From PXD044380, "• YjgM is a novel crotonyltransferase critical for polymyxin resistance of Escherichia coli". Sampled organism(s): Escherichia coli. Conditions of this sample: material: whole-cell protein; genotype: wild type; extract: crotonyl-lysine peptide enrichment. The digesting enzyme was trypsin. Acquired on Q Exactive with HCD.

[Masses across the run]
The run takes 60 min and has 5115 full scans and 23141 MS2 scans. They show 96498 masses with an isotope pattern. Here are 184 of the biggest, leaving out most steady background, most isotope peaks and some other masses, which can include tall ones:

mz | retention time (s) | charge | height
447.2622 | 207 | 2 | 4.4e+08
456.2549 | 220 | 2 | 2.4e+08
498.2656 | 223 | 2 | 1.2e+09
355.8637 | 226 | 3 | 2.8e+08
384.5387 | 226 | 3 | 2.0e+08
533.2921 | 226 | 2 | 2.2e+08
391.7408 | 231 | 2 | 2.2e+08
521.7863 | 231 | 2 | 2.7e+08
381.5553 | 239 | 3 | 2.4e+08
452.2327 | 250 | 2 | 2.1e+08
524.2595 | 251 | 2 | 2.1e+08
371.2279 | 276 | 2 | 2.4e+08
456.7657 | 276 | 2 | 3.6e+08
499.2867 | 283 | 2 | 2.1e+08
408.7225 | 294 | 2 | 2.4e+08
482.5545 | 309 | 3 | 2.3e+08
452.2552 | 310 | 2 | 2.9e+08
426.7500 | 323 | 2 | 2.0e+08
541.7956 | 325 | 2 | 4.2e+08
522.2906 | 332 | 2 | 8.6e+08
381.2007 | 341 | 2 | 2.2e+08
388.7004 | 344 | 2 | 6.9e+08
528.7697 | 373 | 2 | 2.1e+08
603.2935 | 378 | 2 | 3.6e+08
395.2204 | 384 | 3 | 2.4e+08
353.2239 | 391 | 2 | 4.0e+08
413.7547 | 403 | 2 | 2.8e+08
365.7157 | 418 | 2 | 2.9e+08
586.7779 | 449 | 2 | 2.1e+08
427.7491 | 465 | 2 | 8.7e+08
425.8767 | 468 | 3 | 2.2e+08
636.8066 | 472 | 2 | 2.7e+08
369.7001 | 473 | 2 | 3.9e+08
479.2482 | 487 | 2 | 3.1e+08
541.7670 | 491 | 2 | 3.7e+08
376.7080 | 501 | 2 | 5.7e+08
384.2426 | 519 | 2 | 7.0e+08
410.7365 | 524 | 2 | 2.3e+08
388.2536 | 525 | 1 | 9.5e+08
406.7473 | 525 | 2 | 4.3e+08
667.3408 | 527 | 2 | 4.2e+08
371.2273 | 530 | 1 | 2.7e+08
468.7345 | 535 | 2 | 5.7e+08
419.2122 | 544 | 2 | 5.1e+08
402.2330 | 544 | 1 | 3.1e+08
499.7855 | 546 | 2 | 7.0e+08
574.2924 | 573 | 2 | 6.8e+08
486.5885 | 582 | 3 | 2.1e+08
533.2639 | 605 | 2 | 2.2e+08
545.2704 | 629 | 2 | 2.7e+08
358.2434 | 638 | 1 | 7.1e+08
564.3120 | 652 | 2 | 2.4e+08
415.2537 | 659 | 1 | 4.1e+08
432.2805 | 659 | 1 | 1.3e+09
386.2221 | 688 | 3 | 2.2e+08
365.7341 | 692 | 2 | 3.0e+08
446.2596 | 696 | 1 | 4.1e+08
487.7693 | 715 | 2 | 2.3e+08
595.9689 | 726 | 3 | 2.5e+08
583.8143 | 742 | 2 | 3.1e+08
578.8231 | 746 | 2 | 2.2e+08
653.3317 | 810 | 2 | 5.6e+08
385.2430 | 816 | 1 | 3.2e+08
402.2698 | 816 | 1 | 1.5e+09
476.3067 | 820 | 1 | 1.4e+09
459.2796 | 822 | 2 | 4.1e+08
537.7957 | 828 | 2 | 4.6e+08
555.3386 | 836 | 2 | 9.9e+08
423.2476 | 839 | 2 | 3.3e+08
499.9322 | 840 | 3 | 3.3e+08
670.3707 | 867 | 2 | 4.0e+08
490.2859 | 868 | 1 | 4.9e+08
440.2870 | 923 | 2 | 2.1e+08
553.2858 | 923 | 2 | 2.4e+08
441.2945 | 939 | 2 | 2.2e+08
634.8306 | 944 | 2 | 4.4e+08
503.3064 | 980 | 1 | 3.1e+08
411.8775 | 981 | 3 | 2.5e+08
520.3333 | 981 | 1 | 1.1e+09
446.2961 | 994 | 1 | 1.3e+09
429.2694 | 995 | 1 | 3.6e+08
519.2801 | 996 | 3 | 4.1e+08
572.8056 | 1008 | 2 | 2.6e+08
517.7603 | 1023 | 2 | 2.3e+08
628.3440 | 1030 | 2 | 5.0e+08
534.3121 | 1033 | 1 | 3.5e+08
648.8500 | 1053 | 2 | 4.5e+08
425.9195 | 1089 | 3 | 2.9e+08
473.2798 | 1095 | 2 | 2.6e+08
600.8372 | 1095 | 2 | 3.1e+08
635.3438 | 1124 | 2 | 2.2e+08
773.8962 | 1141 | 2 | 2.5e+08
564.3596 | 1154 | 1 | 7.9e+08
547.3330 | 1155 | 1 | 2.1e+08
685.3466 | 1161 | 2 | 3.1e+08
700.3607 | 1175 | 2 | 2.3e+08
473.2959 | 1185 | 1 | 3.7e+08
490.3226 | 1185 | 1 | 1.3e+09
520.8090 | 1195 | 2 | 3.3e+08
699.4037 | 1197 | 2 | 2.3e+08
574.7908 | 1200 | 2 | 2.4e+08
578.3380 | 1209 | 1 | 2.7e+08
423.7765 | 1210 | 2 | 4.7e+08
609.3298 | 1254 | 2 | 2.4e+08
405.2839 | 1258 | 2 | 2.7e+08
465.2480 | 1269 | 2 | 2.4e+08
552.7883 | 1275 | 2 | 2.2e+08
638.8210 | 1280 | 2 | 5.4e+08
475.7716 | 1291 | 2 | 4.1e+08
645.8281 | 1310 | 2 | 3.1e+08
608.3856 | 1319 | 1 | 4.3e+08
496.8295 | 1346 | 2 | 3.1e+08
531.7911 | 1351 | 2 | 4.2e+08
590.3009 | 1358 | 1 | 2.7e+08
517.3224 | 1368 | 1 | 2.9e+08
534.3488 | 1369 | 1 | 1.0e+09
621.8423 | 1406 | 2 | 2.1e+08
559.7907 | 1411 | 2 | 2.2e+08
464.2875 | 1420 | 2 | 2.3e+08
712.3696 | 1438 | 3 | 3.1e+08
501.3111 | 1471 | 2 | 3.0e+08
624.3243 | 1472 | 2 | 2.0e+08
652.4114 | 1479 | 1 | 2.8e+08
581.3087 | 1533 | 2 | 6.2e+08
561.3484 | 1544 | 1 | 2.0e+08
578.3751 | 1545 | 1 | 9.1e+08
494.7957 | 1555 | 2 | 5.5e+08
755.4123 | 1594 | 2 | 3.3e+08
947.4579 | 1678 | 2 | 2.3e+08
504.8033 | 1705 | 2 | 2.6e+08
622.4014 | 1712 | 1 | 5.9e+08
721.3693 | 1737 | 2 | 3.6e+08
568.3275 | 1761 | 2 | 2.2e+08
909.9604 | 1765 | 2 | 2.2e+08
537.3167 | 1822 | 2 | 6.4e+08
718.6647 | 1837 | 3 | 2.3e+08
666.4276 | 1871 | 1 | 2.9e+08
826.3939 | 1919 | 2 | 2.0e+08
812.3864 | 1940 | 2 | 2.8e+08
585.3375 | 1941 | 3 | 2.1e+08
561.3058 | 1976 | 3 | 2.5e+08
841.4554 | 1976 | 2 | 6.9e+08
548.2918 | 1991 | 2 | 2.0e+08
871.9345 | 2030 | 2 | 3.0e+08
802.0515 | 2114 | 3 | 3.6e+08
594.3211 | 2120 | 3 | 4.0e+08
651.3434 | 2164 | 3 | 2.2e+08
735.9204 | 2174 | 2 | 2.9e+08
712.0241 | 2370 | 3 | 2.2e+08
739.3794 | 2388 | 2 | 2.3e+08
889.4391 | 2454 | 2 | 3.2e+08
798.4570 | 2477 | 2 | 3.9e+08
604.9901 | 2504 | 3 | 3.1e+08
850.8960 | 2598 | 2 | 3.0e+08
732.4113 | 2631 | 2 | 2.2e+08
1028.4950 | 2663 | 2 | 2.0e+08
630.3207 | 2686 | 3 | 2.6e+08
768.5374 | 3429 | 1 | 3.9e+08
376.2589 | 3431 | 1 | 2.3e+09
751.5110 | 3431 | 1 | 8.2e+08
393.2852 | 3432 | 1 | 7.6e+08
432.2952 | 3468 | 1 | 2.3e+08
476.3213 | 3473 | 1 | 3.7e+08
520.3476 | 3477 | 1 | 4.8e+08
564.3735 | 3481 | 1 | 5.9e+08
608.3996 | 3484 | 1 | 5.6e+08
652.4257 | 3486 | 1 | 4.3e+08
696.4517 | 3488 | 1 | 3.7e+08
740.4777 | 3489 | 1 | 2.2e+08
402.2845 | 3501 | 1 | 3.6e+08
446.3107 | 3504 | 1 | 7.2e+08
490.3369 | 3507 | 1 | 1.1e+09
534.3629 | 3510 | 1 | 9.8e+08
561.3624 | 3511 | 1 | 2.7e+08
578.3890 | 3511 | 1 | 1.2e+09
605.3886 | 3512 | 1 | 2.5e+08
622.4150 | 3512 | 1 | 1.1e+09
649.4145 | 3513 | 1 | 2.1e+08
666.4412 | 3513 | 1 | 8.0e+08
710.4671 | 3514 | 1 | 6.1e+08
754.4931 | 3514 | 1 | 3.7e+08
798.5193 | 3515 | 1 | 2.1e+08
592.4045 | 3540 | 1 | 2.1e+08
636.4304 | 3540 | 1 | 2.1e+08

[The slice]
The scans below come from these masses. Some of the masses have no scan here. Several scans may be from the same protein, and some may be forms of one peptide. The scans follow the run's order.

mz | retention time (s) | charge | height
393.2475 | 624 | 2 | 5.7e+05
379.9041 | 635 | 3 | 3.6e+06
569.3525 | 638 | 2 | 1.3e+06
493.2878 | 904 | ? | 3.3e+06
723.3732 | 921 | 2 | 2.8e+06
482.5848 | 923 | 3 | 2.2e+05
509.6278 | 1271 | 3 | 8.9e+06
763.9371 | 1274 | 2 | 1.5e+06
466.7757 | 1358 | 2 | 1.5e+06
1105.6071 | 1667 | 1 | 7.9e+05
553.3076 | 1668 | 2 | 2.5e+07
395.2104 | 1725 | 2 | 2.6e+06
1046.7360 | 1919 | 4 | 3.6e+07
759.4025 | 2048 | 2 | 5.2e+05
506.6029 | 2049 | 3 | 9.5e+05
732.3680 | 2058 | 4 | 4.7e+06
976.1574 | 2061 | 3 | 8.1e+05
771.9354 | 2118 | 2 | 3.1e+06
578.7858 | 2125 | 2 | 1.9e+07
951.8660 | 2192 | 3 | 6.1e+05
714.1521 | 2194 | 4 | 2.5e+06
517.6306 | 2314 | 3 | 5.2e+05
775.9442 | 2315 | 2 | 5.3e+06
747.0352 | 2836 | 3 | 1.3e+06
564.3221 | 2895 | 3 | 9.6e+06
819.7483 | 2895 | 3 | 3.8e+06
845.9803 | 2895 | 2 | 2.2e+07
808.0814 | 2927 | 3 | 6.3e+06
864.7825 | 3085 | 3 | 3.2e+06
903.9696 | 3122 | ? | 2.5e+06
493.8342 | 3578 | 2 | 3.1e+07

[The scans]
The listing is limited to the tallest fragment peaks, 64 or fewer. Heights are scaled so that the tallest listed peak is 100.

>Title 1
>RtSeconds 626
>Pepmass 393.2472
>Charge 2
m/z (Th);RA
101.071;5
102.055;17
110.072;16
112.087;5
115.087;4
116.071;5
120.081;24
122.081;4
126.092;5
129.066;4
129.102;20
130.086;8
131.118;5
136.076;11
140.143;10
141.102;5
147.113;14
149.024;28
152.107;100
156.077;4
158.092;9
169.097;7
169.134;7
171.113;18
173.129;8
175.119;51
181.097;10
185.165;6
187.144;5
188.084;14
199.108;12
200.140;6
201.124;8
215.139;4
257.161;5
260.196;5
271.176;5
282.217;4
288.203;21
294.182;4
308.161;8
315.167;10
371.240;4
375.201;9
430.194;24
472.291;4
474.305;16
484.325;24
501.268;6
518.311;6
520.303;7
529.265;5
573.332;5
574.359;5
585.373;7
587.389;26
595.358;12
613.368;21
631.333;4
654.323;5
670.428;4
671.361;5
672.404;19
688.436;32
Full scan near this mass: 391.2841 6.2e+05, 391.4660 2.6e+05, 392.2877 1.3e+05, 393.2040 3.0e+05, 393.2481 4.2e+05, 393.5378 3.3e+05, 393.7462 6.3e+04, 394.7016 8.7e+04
Fragment matches: Imm-R-NH3 112.087, y1-NH3 158.092, a2 171.113, y1 175.119, b2-H2O 181.097, b2 199.108, y2-NH3 271.176, y2 288.203, b3-H2O 294.182, y4 474.305, y5 587.389
Leading candidate: TPLSVLR (likely, 65%); or none of these (long shot, 35%)
Protein: Probable 3-deoxy-manno-octulosonic acid transferase (waaZ, P27241), if the peptide is right

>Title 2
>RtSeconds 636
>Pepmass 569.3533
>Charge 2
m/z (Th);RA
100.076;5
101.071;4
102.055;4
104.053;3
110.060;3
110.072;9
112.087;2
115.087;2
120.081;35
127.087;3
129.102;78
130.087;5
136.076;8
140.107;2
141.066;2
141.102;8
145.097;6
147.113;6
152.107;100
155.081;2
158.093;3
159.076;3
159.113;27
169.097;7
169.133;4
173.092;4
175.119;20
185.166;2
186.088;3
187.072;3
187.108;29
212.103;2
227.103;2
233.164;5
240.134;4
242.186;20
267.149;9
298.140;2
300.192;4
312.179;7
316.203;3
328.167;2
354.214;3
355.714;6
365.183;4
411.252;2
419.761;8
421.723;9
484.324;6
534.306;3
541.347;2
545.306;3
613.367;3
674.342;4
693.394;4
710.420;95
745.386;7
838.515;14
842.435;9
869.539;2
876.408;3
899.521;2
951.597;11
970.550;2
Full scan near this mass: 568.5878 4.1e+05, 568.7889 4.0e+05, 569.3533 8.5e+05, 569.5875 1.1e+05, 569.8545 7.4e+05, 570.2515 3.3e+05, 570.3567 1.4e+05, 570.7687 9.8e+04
Fragment matches: Imm-E 102.055, Imm-R-NH3 112.087, y1-NH3 158.093, a2 159.113, b2-H2O 169.097, y1 175.119, b2 187.108, b3 300.192, y2-NH3 354.214, y5++ 355.714, y6-NH3++ 411.252, y6++ 419.761, y3 484.324, y4 613.367, y5-NH3 693.394, y5 710.420, y6 838.515, y7 951.597
Leading candidate: SVLKPEIK[+68.0262]R (very likely, 90%)
Protein: Aerobic glycerol-3-phosphate dehydrogenase (glpD, P13035)

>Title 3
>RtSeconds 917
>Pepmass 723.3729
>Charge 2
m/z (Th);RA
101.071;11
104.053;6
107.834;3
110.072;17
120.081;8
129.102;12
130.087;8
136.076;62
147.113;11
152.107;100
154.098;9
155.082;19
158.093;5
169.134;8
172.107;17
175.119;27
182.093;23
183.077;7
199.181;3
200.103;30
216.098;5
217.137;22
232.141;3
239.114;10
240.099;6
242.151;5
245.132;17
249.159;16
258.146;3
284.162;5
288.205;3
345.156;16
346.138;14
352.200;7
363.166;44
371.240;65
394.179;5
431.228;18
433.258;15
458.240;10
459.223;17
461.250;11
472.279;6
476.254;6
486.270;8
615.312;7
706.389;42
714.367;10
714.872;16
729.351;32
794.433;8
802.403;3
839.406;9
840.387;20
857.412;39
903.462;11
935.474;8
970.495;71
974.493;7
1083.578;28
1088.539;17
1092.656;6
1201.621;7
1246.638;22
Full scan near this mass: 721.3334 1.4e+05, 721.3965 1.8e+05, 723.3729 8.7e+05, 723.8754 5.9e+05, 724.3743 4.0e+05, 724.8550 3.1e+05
Fragment matches: a1 101.071, Imm-Y 136.076, y1-NH3 158.093, a2 172.107, y1 175.119, b2-H2O 182.093, b2-NH3 183.077, b2 200.103, int(LQ) 242.151, b3-H2O 345.156, b3-NH3 346.138, b3 363.166, y2 371.240, b4-H2O 458.240, b4-NH3 459.223, b4 476.254, y3 486.270, y4 615.312, prec-H2O++ 714.367, prec-H2O++ isotope 714.872, y5 729.351, y6-H2O 839.406, y6-NH3 840.387, y6 857.412, y7 970.495, y8 1083.578, y9 1246.638
Leading candidate: QAYILQNEDK[+68.0262]R (near certain, 99%)
Protein: Aerobic glycerol-3-phosphate dehydrogenase (glpD, P13035)

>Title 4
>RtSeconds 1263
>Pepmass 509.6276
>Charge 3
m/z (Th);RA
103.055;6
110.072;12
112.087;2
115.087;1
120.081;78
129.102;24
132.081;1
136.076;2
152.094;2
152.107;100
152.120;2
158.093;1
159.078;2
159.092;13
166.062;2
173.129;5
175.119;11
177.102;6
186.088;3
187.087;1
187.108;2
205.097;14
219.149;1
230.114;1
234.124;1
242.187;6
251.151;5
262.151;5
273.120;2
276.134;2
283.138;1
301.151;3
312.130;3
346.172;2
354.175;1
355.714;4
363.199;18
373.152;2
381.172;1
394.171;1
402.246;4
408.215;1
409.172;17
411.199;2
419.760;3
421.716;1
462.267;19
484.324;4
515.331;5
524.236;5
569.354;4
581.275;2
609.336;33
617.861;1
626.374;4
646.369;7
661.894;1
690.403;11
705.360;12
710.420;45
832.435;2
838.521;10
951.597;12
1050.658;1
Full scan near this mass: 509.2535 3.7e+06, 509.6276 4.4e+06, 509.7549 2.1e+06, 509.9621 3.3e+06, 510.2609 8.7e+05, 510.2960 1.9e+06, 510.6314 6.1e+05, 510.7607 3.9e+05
Compared with scan 2, this peptide measures about 389.17 Da heavier. Shared peaks include scan 2's y1, y3, y5, y5++, y6, y6++ and y7.
Fragment matches: Imm-R-NH3 112.087, Imm-F 120.081, y1-NH3 158.093, y1 175.119, a2 177.102, b2-H2O 187.087, b2 205.097, int(ANS) 273.120, b3 276.134, int(NSV-H2O) 283.138, int(NSV) 301.151, y5++ 355.714, b4-NH3 373.152, y6++ 419.760, y3 484.324, y9++ 569.354, y10-NH3++ 617.861, y10++ 626.374, y11++ 661.894, y12++ 690.403, y5 710.420, y6 838.521, y7 951.597, y8 1050.658
Leading candidate: FGANSVLKPEIK[+68.0262]R (near certain, 99%)
Protein: Aerobic glycerol-3-phosphate dehydrogenase (glpD, P13035)

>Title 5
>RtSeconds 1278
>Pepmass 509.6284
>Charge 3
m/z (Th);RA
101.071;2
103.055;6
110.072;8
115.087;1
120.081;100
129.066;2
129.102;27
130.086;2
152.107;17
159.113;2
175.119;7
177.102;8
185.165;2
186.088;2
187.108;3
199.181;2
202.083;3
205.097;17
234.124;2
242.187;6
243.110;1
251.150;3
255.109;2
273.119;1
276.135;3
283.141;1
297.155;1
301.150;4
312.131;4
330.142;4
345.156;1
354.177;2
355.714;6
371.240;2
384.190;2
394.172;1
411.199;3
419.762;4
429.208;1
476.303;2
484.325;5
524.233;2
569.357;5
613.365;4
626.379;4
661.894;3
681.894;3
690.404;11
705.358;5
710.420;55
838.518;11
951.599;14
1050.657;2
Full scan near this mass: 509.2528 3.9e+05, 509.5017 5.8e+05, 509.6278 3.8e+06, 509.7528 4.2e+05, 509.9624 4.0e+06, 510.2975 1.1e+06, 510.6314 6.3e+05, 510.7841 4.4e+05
The same precursor as scan 4 and at about the same time. Shared peaks include scan 4's y5++, y6, y6++, y7, y9++, y10++, y11++ and y12++.
Fragment matches: int(GA-CO) 101.071, Imm-F 120.081, int(GA) 129.066, int(SV-CO) 159.113, y1 175.119, a2 177.102, int(AN) 186.088, int(SV) 187.108, int(NS) 202.083, b2 205.097, int(LK) 242.187, int(GAN) 243.110, int(ANS-H2O) 255.109, int(ANS) 273.119, b3 276.135, int(NSV-H2O) 283.141, int(NSV) 301.150, int(GANS) 330.142, y5++ 355.714, y2 371.240, y6++ 419.762, y7++ 476.303, y3 484.325, y9++ 569.357, y4 613.365, y10++ 626.379, y11++ 661.894, y12-NH3++ 681.894, y12++ 690.404, y5 710.420, y6 838.518, y7 951.599
Leading candidate: FGANSVLKPEIK[+68.0262]R (near certain, 99%)
Protein: Aerobic glycerol-3-phosphate dehydrogenase (glpD, P13035)

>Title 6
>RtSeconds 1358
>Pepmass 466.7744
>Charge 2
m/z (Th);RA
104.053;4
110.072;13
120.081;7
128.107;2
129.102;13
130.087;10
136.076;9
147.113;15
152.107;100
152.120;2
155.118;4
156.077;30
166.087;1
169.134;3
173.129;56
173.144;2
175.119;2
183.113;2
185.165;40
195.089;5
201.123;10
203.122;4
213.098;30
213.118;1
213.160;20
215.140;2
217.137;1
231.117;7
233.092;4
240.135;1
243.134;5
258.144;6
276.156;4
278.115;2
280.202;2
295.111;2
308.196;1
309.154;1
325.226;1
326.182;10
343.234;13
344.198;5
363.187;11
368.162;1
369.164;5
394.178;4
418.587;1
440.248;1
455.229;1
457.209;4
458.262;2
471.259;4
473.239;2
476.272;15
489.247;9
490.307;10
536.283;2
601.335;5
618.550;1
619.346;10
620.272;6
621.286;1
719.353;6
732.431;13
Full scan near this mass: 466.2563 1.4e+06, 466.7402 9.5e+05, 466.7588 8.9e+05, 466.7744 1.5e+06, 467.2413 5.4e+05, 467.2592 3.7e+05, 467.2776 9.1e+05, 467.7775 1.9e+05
Fragment matches: Imm-F 120.081, y1-H2O 129.102, y1-NH3 130.087, y1 147.113, a2 173.129, b2-H2O 183.113, b2 201.123, y2-H2O 325.226, y2 343.234, int(EFK[+68.0262]-H2O) 455.229, prec-NH3++ 458.262, int(EFK[+68.0262]) 473.239, y3 490.307, y4-H2O 601.335, y4 619.346, y5 732.431
Leading candidate: SIIEFK[+68.0262]K (very likely, 90%)
Protein: Lipopolysaccharide 1,2-glucosyltransferase (waaJ, P27129)

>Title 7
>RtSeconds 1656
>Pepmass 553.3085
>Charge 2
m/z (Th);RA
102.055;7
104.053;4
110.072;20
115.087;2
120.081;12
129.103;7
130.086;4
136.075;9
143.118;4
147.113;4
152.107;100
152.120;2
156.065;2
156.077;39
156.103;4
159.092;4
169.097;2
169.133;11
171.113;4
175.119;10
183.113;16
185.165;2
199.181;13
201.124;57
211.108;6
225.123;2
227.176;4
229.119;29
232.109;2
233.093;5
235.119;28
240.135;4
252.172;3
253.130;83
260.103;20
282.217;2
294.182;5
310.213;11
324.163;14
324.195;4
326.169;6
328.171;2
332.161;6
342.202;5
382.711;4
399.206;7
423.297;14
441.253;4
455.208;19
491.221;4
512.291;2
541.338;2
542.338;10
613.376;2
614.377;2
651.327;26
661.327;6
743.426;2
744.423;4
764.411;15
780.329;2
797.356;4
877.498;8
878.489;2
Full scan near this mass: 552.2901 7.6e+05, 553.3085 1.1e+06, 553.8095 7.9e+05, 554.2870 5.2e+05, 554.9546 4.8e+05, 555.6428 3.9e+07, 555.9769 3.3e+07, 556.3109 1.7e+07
Fragment matches: a1 102.055, Imm-M 104.053, Imm-H 110.072, y1 156.077, int(AP) 169.097, int(LL-CO) 199.181, a2 201.124, b2-H2O 211.108, int(LL) 227.176, b2 229.119, y2-H2O 235.119, y2 253.130, int(LK[+68.0262]-CO) 282.217, int(LK[+68.0262]) 310.213, y3 324.163, b3-H2O 324.195, y5++ 326.169, int(K[+68.0262]M) 328.171, b3 342.202, y6++ 382.711, int(K[+68.0262]MA) 399.206, int(LLK[+68.0262]) 423.297, int(LK[+68.0262]M) 441.253, y4 455.208, int(LK[+68.0262]MA) 512.291, y5 651.327, y6 764.411, y7 877.498
Leading candidate: EVLLK[+68.0262]MAPH (very likely, 90%)
Protein: Aerobic glycerol-3-phosphate dehydrogenase (glpD, P13035)

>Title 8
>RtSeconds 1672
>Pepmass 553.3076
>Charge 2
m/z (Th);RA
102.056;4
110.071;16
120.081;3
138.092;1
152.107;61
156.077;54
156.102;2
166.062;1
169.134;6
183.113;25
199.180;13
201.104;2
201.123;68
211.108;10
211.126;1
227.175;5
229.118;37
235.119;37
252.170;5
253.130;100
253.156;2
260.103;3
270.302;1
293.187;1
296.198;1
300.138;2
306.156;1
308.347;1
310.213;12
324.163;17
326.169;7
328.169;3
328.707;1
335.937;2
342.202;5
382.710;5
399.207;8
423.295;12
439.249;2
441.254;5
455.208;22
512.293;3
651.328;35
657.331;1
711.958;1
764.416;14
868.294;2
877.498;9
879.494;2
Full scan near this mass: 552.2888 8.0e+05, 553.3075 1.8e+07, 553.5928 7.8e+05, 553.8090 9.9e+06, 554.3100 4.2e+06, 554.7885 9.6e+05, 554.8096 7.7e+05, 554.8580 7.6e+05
Same precursor as scan 7 and at about the same time. Shared peaks include that scan's y2, y3, y4, y5, y5++, y6, y6++ and y7.
Fragment matches: a1 102.056, Imm-H 110.071, y1 156.077, int(LL-CO) 199.180, a2 201.123, b2-H2O 211.108, int(LL) 227.175, b2 229.118, y2-H2O 235.119, y2 253.130, int(MAP) 300.138, y3-H2O 306.156, int(LK[+68.0262]) 310.213, y3 324.163, y5++ 326.169, int(K[+68.0262]M) 328.169, b3 342.202, y6++ 382.710, int(K[+68.0262]MA) 399.207, int(LLK[+68.0262]) 423.295, y7++ 439.249, int(LK[+68.0262]M) 441.254, y4 455.208, int(LK[+68.0262]MA) 512.293, y5 651.328, y6 764.416, y7 877.498
Leading candidate: EVLLK[+68.0262]MAPH (very likely, 90%)
Protein: Aerobic glycerol-3-phosphate dehydrogenase (glpD, P13035)

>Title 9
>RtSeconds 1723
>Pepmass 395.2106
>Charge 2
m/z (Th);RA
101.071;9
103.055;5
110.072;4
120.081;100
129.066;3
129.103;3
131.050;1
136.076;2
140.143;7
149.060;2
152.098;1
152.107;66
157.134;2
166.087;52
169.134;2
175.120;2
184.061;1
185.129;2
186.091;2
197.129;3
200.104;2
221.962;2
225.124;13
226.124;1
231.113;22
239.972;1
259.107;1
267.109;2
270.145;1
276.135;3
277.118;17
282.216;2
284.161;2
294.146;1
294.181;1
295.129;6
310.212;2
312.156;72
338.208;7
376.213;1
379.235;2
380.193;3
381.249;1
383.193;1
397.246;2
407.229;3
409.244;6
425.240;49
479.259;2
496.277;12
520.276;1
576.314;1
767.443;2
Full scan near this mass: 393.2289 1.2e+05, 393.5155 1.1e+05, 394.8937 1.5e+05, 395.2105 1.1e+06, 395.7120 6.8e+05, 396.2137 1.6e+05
Fragment matches: -
Leading candidate: unknown

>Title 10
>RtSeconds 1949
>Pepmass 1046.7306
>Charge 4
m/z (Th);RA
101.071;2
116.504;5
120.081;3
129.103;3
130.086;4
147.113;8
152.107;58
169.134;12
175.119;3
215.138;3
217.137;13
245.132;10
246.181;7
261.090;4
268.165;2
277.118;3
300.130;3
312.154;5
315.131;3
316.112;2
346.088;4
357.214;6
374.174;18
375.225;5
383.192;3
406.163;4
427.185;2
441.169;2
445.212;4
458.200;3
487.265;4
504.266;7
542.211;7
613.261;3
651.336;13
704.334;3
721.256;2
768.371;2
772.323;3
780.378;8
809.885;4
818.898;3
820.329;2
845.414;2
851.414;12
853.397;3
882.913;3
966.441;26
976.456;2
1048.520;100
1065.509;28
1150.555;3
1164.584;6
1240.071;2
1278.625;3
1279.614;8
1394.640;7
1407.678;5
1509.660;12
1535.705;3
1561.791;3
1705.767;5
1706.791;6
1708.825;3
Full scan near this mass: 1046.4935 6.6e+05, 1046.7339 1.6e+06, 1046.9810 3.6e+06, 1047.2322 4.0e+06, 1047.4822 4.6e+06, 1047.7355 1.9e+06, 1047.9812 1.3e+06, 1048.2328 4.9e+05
Fragment matches: -
Leading candidate: unassigned

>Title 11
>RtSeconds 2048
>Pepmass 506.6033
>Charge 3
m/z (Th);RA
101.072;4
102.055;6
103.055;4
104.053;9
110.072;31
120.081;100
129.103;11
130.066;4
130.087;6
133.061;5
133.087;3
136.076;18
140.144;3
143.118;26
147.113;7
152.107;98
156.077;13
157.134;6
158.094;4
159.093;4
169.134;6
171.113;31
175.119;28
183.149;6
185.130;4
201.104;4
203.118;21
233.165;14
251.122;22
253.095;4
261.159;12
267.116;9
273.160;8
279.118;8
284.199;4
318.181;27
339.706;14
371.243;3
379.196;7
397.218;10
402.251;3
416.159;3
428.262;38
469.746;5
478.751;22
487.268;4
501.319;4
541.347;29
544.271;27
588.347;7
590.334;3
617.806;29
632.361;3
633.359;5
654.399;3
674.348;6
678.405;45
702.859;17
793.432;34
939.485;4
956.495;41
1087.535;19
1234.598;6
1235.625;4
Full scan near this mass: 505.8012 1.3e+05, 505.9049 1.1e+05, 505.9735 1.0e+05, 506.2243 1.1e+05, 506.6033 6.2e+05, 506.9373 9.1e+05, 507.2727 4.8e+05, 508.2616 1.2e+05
Fragment matches: Imm-M 104.053, Imm-H 110.072, Imm-F 120.081, Imm-Y 136.076, a2 143.118, y1-NH3 158.094, b2 171.113, y1 175.119, int(LF-CO) 233.165, int(FM-CO) 251.122, int(DH) 253.095, int(LF) 261.159, int(FM) 279.118, b3 284.199, int(GLF) 318.181, y5++ 339.706, y2 371.243, y6++ 397.218, int(YDH) 416.159, y3 428.262, y7-H2O++ 469.746, y7++ 478.751, y4 541.347, y8++ 544.271, y9++ 617.806, y10++ 674.348, y5 678.405, y11++ 702.859, y6 793.432, y7 956.495, y8 1087.535, y9 1234.598
Leading candidate: IGLFMYDHLGK[+68.0262]R (near certain, 99%)
Protein: Aerobic glycerol-3-phosphate dehydrogenase (glpD, P13035)

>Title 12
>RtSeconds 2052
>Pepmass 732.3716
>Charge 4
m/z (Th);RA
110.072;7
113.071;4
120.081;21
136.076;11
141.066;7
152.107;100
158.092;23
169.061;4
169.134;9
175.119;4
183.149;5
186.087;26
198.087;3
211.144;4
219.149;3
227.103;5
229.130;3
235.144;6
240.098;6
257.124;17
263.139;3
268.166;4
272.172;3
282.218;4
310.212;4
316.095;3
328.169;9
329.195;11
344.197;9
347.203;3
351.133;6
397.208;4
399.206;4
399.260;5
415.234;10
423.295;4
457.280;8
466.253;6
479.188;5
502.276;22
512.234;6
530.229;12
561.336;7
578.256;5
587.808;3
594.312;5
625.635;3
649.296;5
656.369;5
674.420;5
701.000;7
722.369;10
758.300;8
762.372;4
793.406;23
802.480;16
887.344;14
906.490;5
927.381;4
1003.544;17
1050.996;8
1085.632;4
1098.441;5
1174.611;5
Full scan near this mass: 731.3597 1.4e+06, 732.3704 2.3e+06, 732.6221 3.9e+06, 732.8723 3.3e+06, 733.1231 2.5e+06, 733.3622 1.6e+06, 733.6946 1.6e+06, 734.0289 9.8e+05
Fragment matches: Imm-H 110.072, Imm-F 120.081, Imm-Y 136.076, a2 158.092, b2-NH3 169.061, y1 175.119, int(LP-CO) 183.149, b2 186.087, int(LP) 211.144, int(PE) 227.103, a3 229.130, b3-NH3 240.098, b3 257.124, y2 272.172, int(K[+68.0262]L-CO) 282.218, int(K[+68.0262]L) 310.212, y3 329.195, int(FK[+68.0262]) 344.197, y7++ 397.208, int(AFK[+68.0262]) 415.234, int(K[+68.0262]LL) 423.295, int(FK[+68.0262]L) 457.280, y4 466.253, int(PEHD) 479.188, y9++ 502.276, int(PEHDV) 578.256, y11++ 587.808, y5 594.312, y17+++ 625.635, int(PEHDVA) 649.296, y19+++ 701.000, y6 722.369, y14++ 762.372, y7 793.406, y8 906.490, y9 1003.544, y19++ 1050.996, y11 1174.611
Leading candidate: NAAFK[+68.0262]LLPEHDVAYDGNPLAQQHGPR (near certain, 99%)
Protein: Ribosomal small subunit pseudouridine synthase A (rsuA, P0AA45)

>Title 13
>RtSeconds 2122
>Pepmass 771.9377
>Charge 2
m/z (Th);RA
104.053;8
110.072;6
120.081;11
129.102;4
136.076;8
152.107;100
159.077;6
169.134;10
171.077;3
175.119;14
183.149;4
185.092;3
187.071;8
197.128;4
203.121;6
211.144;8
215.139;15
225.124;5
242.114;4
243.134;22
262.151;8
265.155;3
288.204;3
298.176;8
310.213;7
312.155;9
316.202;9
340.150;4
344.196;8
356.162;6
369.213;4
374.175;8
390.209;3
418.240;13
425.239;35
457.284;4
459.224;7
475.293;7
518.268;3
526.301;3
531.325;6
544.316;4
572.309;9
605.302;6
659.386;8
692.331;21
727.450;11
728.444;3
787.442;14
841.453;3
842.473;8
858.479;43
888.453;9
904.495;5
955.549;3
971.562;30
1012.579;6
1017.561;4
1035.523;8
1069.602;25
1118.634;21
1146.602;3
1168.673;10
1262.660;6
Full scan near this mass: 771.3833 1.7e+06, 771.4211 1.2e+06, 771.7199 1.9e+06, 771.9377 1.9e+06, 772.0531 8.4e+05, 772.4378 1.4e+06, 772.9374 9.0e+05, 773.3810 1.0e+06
Fragment matches: Imm-F 120.081, y1 175.119, y2 262.151, y3-NH3 344.196, y4 418.240, b3 425.239, int(K[+68.0262]FI) 457.284, int(DK[+68.0262]F) 459.224, y5 531.325, a4 544.316, b4 572.309, y6 659.386, y7 787.442, y8-NH3 841.453, y8 858.479, y9 971.562, y10 1118.634
Leading candidate: LDK[+68.0262]FIAQQLGVSR (near certain, 99%)
Protein: Ribosomal small subunit pseudouridine synthase A (rsuA, P0AA45)

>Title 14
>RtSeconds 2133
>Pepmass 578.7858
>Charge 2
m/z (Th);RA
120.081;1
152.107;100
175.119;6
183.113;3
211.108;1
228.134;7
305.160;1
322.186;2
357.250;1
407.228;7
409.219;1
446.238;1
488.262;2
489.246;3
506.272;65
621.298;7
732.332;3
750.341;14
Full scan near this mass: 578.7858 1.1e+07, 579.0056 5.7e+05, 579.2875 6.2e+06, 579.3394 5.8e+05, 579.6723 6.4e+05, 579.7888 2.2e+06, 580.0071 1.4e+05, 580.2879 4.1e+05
Fragment matches: -
Leading candidate: unidentified

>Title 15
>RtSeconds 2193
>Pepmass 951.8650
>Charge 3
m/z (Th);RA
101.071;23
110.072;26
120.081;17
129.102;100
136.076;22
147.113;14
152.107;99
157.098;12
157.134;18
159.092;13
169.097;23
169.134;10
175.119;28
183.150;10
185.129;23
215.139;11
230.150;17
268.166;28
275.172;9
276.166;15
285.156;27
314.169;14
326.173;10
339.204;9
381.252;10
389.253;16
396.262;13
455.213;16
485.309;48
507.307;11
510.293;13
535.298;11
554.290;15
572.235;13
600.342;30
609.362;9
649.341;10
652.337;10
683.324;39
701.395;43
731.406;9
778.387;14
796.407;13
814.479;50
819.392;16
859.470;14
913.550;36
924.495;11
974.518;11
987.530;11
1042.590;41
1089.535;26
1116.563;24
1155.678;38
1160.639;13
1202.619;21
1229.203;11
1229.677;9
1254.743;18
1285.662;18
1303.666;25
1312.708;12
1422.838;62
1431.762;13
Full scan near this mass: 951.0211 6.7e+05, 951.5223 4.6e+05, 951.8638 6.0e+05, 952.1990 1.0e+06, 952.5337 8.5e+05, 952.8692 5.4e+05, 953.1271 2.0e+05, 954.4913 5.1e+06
Fragment matches: Imm-Q 101.071, Imm-H 110.072, a2 129.102, b2 157.098, int(PA) 169.097, y1 175.119, int(LT) 215.139, int(TK) 230.150, int(PAV) 268.166, b3 285.156, int(EK[+68.0262]) 326.173, int(PAVL) 381.252, int(KPAV) 396.262, a5 507.307, int(PAVLE) 510.293, b5 535.298, y5 600.342, int(PAVLEV) 609.362, b6 649.341, b11++ 652.337, y6 701.395, b7 778.387, y7 814.479, y8 913.550, y9 1042.590, b9 1089.535, y10 1155.678, b10 1202.619, y11 1254.743, b11-H2O 1285.662, b11 1303.666, y13 1422.838, b12 1431.762
Leading candidate: GVQLHNEK[+68.0262]DLTKPAVLEVITPTQVR (near certain, 99%)
Protein: Ribosomal small subunit pseudouridine synthase A (rsuA, P0AA45)

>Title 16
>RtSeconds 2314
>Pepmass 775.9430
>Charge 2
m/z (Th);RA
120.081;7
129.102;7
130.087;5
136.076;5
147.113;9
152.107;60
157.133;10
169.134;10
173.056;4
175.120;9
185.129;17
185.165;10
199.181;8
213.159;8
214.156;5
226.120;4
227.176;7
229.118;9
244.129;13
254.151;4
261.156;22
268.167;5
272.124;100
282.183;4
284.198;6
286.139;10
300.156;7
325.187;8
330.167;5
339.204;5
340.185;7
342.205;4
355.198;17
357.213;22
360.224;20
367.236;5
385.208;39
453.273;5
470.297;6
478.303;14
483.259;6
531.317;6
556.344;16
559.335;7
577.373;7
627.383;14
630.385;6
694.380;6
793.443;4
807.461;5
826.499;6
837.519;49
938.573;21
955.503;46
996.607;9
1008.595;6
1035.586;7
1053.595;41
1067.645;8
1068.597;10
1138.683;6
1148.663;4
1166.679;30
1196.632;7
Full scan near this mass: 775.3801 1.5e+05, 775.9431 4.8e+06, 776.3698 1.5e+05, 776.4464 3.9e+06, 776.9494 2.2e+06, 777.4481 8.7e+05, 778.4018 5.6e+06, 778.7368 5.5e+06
Fragment matches: y1-H2O 129.102, y1-NH3 130.087, y1 147.113, int(LA-CO) 157.133, b2 173.056, int(LA) 185.129, int(VI-CO) 185.165, int(IL-CO) 199.181, int(VI) 213.159, int(IL) 227.176, int(LD) 229.118, a3 244.129, y3 261.156, int(AK[+68.0262]) 268.167, b3 272.124, int(PLA) 282.183, int(LDT) 330.167, int(ILD) 342.205, a4 357.213, y4 360.224, int(AK[+68.0262]V) 367.236, b4 385.208, int(PLAK[+68.0262]) 478.303, y5 556.344, int(PLAK[+68.0262]V) 577.373, y6 627.383, b14-NH3++ 694.380, y8 837.519, y9 938.573, y10-H2O 1035.586, y10 1053.595, y11-H2O 1148.663, y11 1166.679
Leading candidate: GDVILDTPLAK[+68.0262]VGGK (near certain, 99%)
Protein: Porphobilinogen deaminase (hemC, Q8XAP3)

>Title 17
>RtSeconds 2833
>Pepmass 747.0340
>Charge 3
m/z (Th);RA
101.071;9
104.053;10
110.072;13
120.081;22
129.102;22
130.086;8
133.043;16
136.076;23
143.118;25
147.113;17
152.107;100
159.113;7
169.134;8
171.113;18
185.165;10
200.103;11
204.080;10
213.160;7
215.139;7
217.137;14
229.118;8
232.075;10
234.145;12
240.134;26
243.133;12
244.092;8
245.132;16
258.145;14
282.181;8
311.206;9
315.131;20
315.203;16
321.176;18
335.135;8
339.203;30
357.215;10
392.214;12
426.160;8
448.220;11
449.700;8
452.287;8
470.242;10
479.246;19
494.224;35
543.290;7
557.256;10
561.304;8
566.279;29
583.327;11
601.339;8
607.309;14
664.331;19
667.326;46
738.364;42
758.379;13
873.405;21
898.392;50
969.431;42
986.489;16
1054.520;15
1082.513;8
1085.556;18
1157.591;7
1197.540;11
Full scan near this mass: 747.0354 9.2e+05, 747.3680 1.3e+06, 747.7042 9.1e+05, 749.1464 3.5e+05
Fragment matches: Imm-Q 101.071, Imm-M 104.053, y1-H2O 129.102, y1-NH3 130.086, Imm-C(cam) 133.043, a2 143.118, y1 147.113, b2 171.113, int(VL-CO) 185.165, int(AQ) 200.103, int(AC[+57.0215]-CO) 204.080, int(VL) 213.160, int(LE-CO) 215.139, int(LM-CO) 217.137, int(DL) 229.118, int(AC[+57.0215]) 232.075, y2 234.145, b3-H2O 240.134, int(LE) 243.133, int(QD) 244.092, int(LM) 245.132, b3 258.145, int(AQD) 315.131, y3 321.176, b4-H2O 339.203, b4 357.215, y4 392.214, y9++ 449.700, b5-H2O 452.287, y5 479.246, y6 566.279, b6-H2O 583.327, b6 601.339, y7 667.326, y8 738.364, y9 898.392, y10 969.431, y11 1082.513, b11 1157.591, y12 1197.540
Leading candidate: GLSVLMLEAQDLAC[+57.0215]ATSSASSK (near certain, 99%)
Protein: Aerobic glycerol-3-phosphate dehydrogenase (glpD, P13035)

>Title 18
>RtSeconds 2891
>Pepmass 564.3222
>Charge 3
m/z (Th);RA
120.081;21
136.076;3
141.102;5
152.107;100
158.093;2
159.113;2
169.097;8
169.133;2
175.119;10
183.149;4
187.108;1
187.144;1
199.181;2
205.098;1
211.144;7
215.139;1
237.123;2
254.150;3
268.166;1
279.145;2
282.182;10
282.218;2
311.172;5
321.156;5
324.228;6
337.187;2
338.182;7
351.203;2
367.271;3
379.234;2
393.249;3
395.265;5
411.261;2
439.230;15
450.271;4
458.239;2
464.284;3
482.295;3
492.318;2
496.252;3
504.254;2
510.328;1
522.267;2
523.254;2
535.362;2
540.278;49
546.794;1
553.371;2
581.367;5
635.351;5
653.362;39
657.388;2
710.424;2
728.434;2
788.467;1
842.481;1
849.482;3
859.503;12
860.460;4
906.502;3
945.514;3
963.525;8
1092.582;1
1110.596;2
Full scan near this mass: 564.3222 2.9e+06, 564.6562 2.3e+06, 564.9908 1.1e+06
Fragment matches: Imm-F 120.081, Imm-Y 136.076, a2 141.102, y1-NH3 158.093, int(SV-CO) 159.113, b2 169.097, y1 175.119, int(PL-CO) 183.149, int(SV) 187.108, int(LT-CO) 187.144, int(FG) 205.098, int(PL) 211.144, int(LT) 215.139, int(GK[+68.0262]) 254.150, b3 282.182, int(GGK[+68.0262]) 311.172, y2-NH3 321.156, int(PLL) 324.228, y2 338.182, a4 367.271, int(K[+68.0262]LT-H2O) 393.249, b4 395.265, int(K[+68.0262]LT) 411.261, y3 439.230, int(FGGK[+68.0262]) 458.239, b5-H2O 464.284, b5 482.295, int(PLLSV) 510.328, y4-H2O 522.267, y4-NH3 523.254, y4 540.278, y9-H2O++ 546.794, a6 553.371, b6 581.367, y5-H2O 635.351, y5 653.362, b7-H2O 710.424, b7 728.434, b9 842.481, y6 849.482, y7 906.502, y8-H2O 945.514, y8 963.525, y9-H2O 1092.582, y9 1110.596
Leading candidate: APLLSVFGGK[+68.0262]LTTYR (near certain, 99%)
Protein: Aerobic glycerol-3-phosphate dehydrogenase (glpD, P13035)

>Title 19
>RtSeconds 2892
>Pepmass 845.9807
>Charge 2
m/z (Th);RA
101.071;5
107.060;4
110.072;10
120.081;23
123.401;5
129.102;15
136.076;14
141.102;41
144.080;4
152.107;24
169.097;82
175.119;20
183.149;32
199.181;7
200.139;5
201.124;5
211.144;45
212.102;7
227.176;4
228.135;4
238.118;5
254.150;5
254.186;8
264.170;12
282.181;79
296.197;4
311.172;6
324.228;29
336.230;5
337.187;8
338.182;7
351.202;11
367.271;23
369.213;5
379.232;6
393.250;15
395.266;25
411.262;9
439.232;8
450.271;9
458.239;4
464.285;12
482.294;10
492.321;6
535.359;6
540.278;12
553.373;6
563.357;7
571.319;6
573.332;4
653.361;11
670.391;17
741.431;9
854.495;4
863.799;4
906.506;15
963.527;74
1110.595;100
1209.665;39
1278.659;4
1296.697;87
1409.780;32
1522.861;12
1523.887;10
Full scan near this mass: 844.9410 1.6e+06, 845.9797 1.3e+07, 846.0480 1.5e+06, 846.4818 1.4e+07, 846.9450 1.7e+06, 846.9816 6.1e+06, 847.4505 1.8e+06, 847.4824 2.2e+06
The same neutral mass as scan 18, at another charge and at about the same time. Shared peaks include that scan's y1, y2, y3, y4, y5, y7, y8 and y9.
Fragment matches: Imm-F 120.081, Imm-Y 136.076, a2 141.102, b2 169.097, y1 175.119, int(PL-CO) 183.149, int(LL-CO) 199.181, int(LS) 201.124, int(PL) 211.144, int(LL) 227.176, int(GK[+68.0262]) 254.150, a3 254.186, b3-H2O 264.170, b3 282.181, int(GGK[+68.0262]) 311.172, int(PLL) 324.228, y2 338.182, a4 367.271, int(K[+68.0262]LT-H2O) 393.250, b4 395.266, int(K[+68.0262]LT) 411.262, y3 439.232, int(FGGK[+68.0262]) 458.239, b5-H2O 464.285, b5 482.294, y4 540.278, b6-H2O 563.357, y5 653.361, y7 906.506, y8 963.527, y9 1110.595, y10 1209.665, y11 1296.697, y12 1409.780, y13 1522.861
Leading candidate: APLLSVFGGK[+68.0262]LTTYR (near certain, 99%)
Protein: Aerobic glycerol-3-phosphate dehydrogenase (glpD, P13035)

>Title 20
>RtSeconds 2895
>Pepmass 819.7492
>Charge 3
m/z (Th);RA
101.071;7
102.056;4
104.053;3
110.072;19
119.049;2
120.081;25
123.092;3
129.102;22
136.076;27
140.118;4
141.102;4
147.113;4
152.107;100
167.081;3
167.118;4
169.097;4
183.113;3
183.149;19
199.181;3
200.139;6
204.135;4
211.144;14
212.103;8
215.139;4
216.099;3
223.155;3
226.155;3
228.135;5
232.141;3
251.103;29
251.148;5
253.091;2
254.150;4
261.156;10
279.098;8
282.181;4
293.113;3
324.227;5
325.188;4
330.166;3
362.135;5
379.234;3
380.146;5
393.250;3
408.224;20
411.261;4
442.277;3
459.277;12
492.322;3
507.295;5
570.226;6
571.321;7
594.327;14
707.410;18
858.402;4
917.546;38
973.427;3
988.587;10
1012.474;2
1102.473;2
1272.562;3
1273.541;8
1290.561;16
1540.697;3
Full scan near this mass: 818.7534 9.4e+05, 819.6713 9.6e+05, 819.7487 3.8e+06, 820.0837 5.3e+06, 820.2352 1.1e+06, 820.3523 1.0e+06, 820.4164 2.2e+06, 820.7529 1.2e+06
Fragment matches: Imm-E 102.056, Imm-H 110.072, Imm-F 120.081, y1-H2O 129.102, Imm-Y 136.076, int(AP-CO) 141.102, y1 147.113, int(AP) 169.097, int(PL-CO) 183.149, y2 204.135, int(PL) 211.144, int(TL) 215.139, a2 251.103, y5++ 254.150, y3 261.156, b2 279.098, int(APL) 282.181, int(PLL) 324.227, int(GK[+68.0262]A) 325.188, int(TLD) 330.166, b3-H2O 362.135, b3 380.146, y4 408.224, int(PLLS) 411.261, y9++ 459.277, y5 507.295, y6 594.327, y7 707.410, b7 858.402, y9 917.546, b8 973.427, y10 988.587, b9 1102.473, b11 1273.541, b13 1540.697
Leading candidate: DYTLDIHDENGK[+68.0262]APLLSVFGGK (near certain, 99%)
Protein: Aerobic glycerol-3-phosphate dehydrogenase (glpD, P13035)

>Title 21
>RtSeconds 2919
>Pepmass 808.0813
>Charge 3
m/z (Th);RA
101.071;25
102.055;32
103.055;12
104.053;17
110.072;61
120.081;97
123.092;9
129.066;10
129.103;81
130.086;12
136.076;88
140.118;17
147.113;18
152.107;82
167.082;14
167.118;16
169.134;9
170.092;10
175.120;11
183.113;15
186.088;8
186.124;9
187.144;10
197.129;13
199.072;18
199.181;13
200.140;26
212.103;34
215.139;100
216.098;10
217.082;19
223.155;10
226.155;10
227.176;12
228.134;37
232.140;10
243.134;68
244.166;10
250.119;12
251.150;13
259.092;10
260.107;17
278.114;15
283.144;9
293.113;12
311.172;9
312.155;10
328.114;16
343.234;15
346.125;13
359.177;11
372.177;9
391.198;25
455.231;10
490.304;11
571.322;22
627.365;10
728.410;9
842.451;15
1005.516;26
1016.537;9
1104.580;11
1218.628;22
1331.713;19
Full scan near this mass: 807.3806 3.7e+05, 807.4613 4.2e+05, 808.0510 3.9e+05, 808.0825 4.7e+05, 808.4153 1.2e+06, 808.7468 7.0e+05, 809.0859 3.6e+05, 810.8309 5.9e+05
Fragment matches: Imm-E 102.055, Imm-H 110.072, Imm-F 120.081, y1-H2O 129.103, y1-NH3 130.086, Imm-Y 136.076, y1 147.113, int(ES-H2O) 199.072, int(LL-CO) 199.181, int(IN-CO) 200.140, a2 215.139, int(NT) 216.098, int(ES) 217.082, int(LL) 227.176, int(IN) 228.134, b2 243.134, int(NY-CO) 250.119, int(EE) 259.092, int(NY) 278.114, int(EES-H2O) 328.114, y2 343.234, int(EES) 346.125, b3 372.177, int(INY) 391.198, y3 490.304, y4 627.365, y5 728.410, y6 842.451, y7 1005.516, y8 1104.580, y9 1218.628, y10 1331.713
Leading candidate: IEESEINYLLNVYNTHFK[+68.0262]K (near certain, 99%)
Protein: Aerobic glycerol-3-phosphate dehydrogenase (glpD, P13035)

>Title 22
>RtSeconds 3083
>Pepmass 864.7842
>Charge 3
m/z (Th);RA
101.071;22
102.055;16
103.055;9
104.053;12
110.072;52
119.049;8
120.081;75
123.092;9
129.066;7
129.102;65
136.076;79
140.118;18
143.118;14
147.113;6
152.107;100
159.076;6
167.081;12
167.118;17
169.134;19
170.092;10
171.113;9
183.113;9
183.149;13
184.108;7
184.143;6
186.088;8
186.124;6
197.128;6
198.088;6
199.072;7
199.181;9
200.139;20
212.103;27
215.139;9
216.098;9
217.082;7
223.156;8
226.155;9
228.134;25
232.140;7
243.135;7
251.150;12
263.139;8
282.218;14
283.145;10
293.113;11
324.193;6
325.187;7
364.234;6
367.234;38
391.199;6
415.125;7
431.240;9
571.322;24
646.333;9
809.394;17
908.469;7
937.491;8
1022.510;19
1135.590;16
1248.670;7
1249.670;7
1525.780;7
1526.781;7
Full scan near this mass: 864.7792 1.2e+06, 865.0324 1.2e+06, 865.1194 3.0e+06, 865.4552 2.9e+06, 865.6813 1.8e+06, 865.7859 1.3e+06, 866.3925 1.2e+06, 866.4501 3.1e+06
Fragment matches: Imm-E 102.055, Imm-H 110.072, Imm-F 120.081, y1-H2O 129.102, Imm-Y 136.076, a2 143.118, y1 147.113, b2 171.113, b3 367.234, int(INY) 391.199, y3 431.240, y5 646.333, y6 809.394, y7 908.469, y8 1022.510, y9 1135.590, y10 1248.670, y10 isotope 1249.670, y12 1525.780, y12 isotope 1526.781
Leading candidate: AVK[+68.0262]IEESEINYLLNVYNTHFK (near certain, 99%)
Protein: Aerobic glycerol-3-phosphate dehydrogenase (glpD, P13035)

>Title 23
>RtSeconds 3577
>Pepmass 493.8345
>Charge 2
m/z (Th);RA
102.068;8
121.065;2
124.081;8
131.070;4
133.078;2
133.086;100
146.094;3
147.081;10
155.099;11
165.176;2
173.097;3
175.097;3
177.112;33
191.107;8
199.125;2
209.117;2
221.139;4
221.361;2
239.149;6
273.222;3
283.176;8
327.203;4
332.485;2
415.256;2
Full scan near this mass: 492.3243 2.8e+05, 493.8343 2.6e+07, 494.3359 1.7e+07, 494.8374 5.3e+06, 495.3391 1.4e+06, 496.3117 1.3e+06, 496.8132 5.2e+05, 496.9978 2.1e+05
Fragment matches: -
Leading candidate: no confident match

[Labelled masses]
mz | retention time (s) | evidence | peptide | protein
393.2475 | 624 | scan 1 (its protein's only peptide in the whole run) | TPLSVLR (uncertain) | waaZ, if the peptide is right (rests on one peptide)
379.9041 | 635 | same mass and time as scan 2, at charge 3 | SVLKPEIK[+68.0262]R | glpD
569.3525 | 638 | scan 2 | SVLKPEIK[+68.0262]R | glpD
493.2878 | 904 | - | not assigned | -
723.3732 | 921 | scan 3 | QAYILQNEDK[+68.0262]R | glpD
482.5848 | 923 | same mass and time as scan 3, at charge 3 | QAYILQNEDK[+68.0262]R | glpD
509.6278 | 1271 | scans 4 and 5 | FGANSVLKPEIK[+68.0262]R | glpD
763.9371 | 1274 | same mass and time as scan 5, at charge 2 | FGANSVLKPEIK[+68.0262]R | glpD
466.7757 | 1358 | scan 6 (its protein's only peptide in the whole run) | SIIEFK[+68.0262]K | waaJ (rests on one peptide)
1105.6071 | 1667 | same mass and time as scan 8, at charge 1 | EVLLK[+68.0262]MAPH | glpD
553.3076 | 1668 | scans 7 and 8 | EVLLK[+68.0262]MAPH | glpD
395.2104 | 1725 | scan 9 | not assigned | -
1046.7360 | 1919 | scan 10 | not assigned | -
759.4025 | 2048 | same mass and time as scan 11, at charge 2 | IGLFMYDHLGK[+68.0262]R | glpD
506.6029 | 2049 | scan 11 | IGLFMYDHLGK[+68.0262]R | glpD
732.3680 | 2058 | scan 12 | NAAFK[+68.0262]LLPEHDVAYDGNPLAQQHGPR | rsuA
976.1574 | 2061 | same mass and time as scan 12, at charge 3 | NAAFK[+68.0262]LLPEHDVAYDGNPLAQQHGPR | rsuA
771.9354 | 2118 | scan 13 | LDK[+68.0262]FIAQQLGVSR | rsuA
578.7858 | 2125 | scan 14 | not assigned | -
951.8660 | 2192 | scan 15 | GVQLHNEK[+68.0262]DLTKPAVLEVITPTQVR | rsuA
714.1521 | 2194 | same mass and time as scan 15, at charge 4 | GVQLHNEK[+68.0262]DLTKPAVLEVITPTQVR | rsuA
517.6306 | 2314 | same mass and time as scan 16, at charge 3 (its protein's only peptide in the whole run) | GDVILDTPLAK[+68.0262]VGGK | hemC (rests on one peptide)
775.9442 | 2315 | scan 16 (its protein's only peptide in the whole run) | GDVILDTPLAK[+68.0262]VGGK | hemC (rests on one peptide)
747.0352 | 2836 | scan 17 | GLSVLMLEAQDLAC[+57.0215]ATSSASSK | glpD
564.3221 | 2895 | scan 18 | APLLSVFGGK[+68.0262]LTTYR | glpD
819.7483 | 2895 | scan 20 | DYTLDIHDENGK[+68.0262]APLLSVFGGK | glpD
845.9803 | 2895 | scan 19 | APLLSVFGGK[+68.0262]LTTYR | glpD
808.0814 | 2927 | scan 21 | IEESEINYLLNVYNTHFK[+68.0262]K | glpD
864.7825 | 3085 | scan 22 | AVK[+68.0262]IEESEINYLLNVYNTHFK | glpD
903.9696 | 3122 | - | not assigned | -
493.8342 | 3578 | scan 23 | likely a PEG-type polymer or detergent, one of a series 44.026 Da apart in neutral mass | -

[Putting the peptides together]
- Scans 2, 3, 4, 5, 7, 8, 11, 17, 18, 19, 20, 21 and 22: 10 peptides of Aerobic glycerol-3-phosphate dehydrogenase (glpD, P13035). These scans cover residues 26-47, 72-80, 103-114, 125-137, 244-254, 281-302 and 333-359 of its 501 residues.
- Scans 12, 13 and 15: 3 peptides of Ribosomal small subunit pseudouridine synthase A (rsuA, P0AA45). These scans cover residues 3-15, 36-61 and 151-175 of its 231 residues.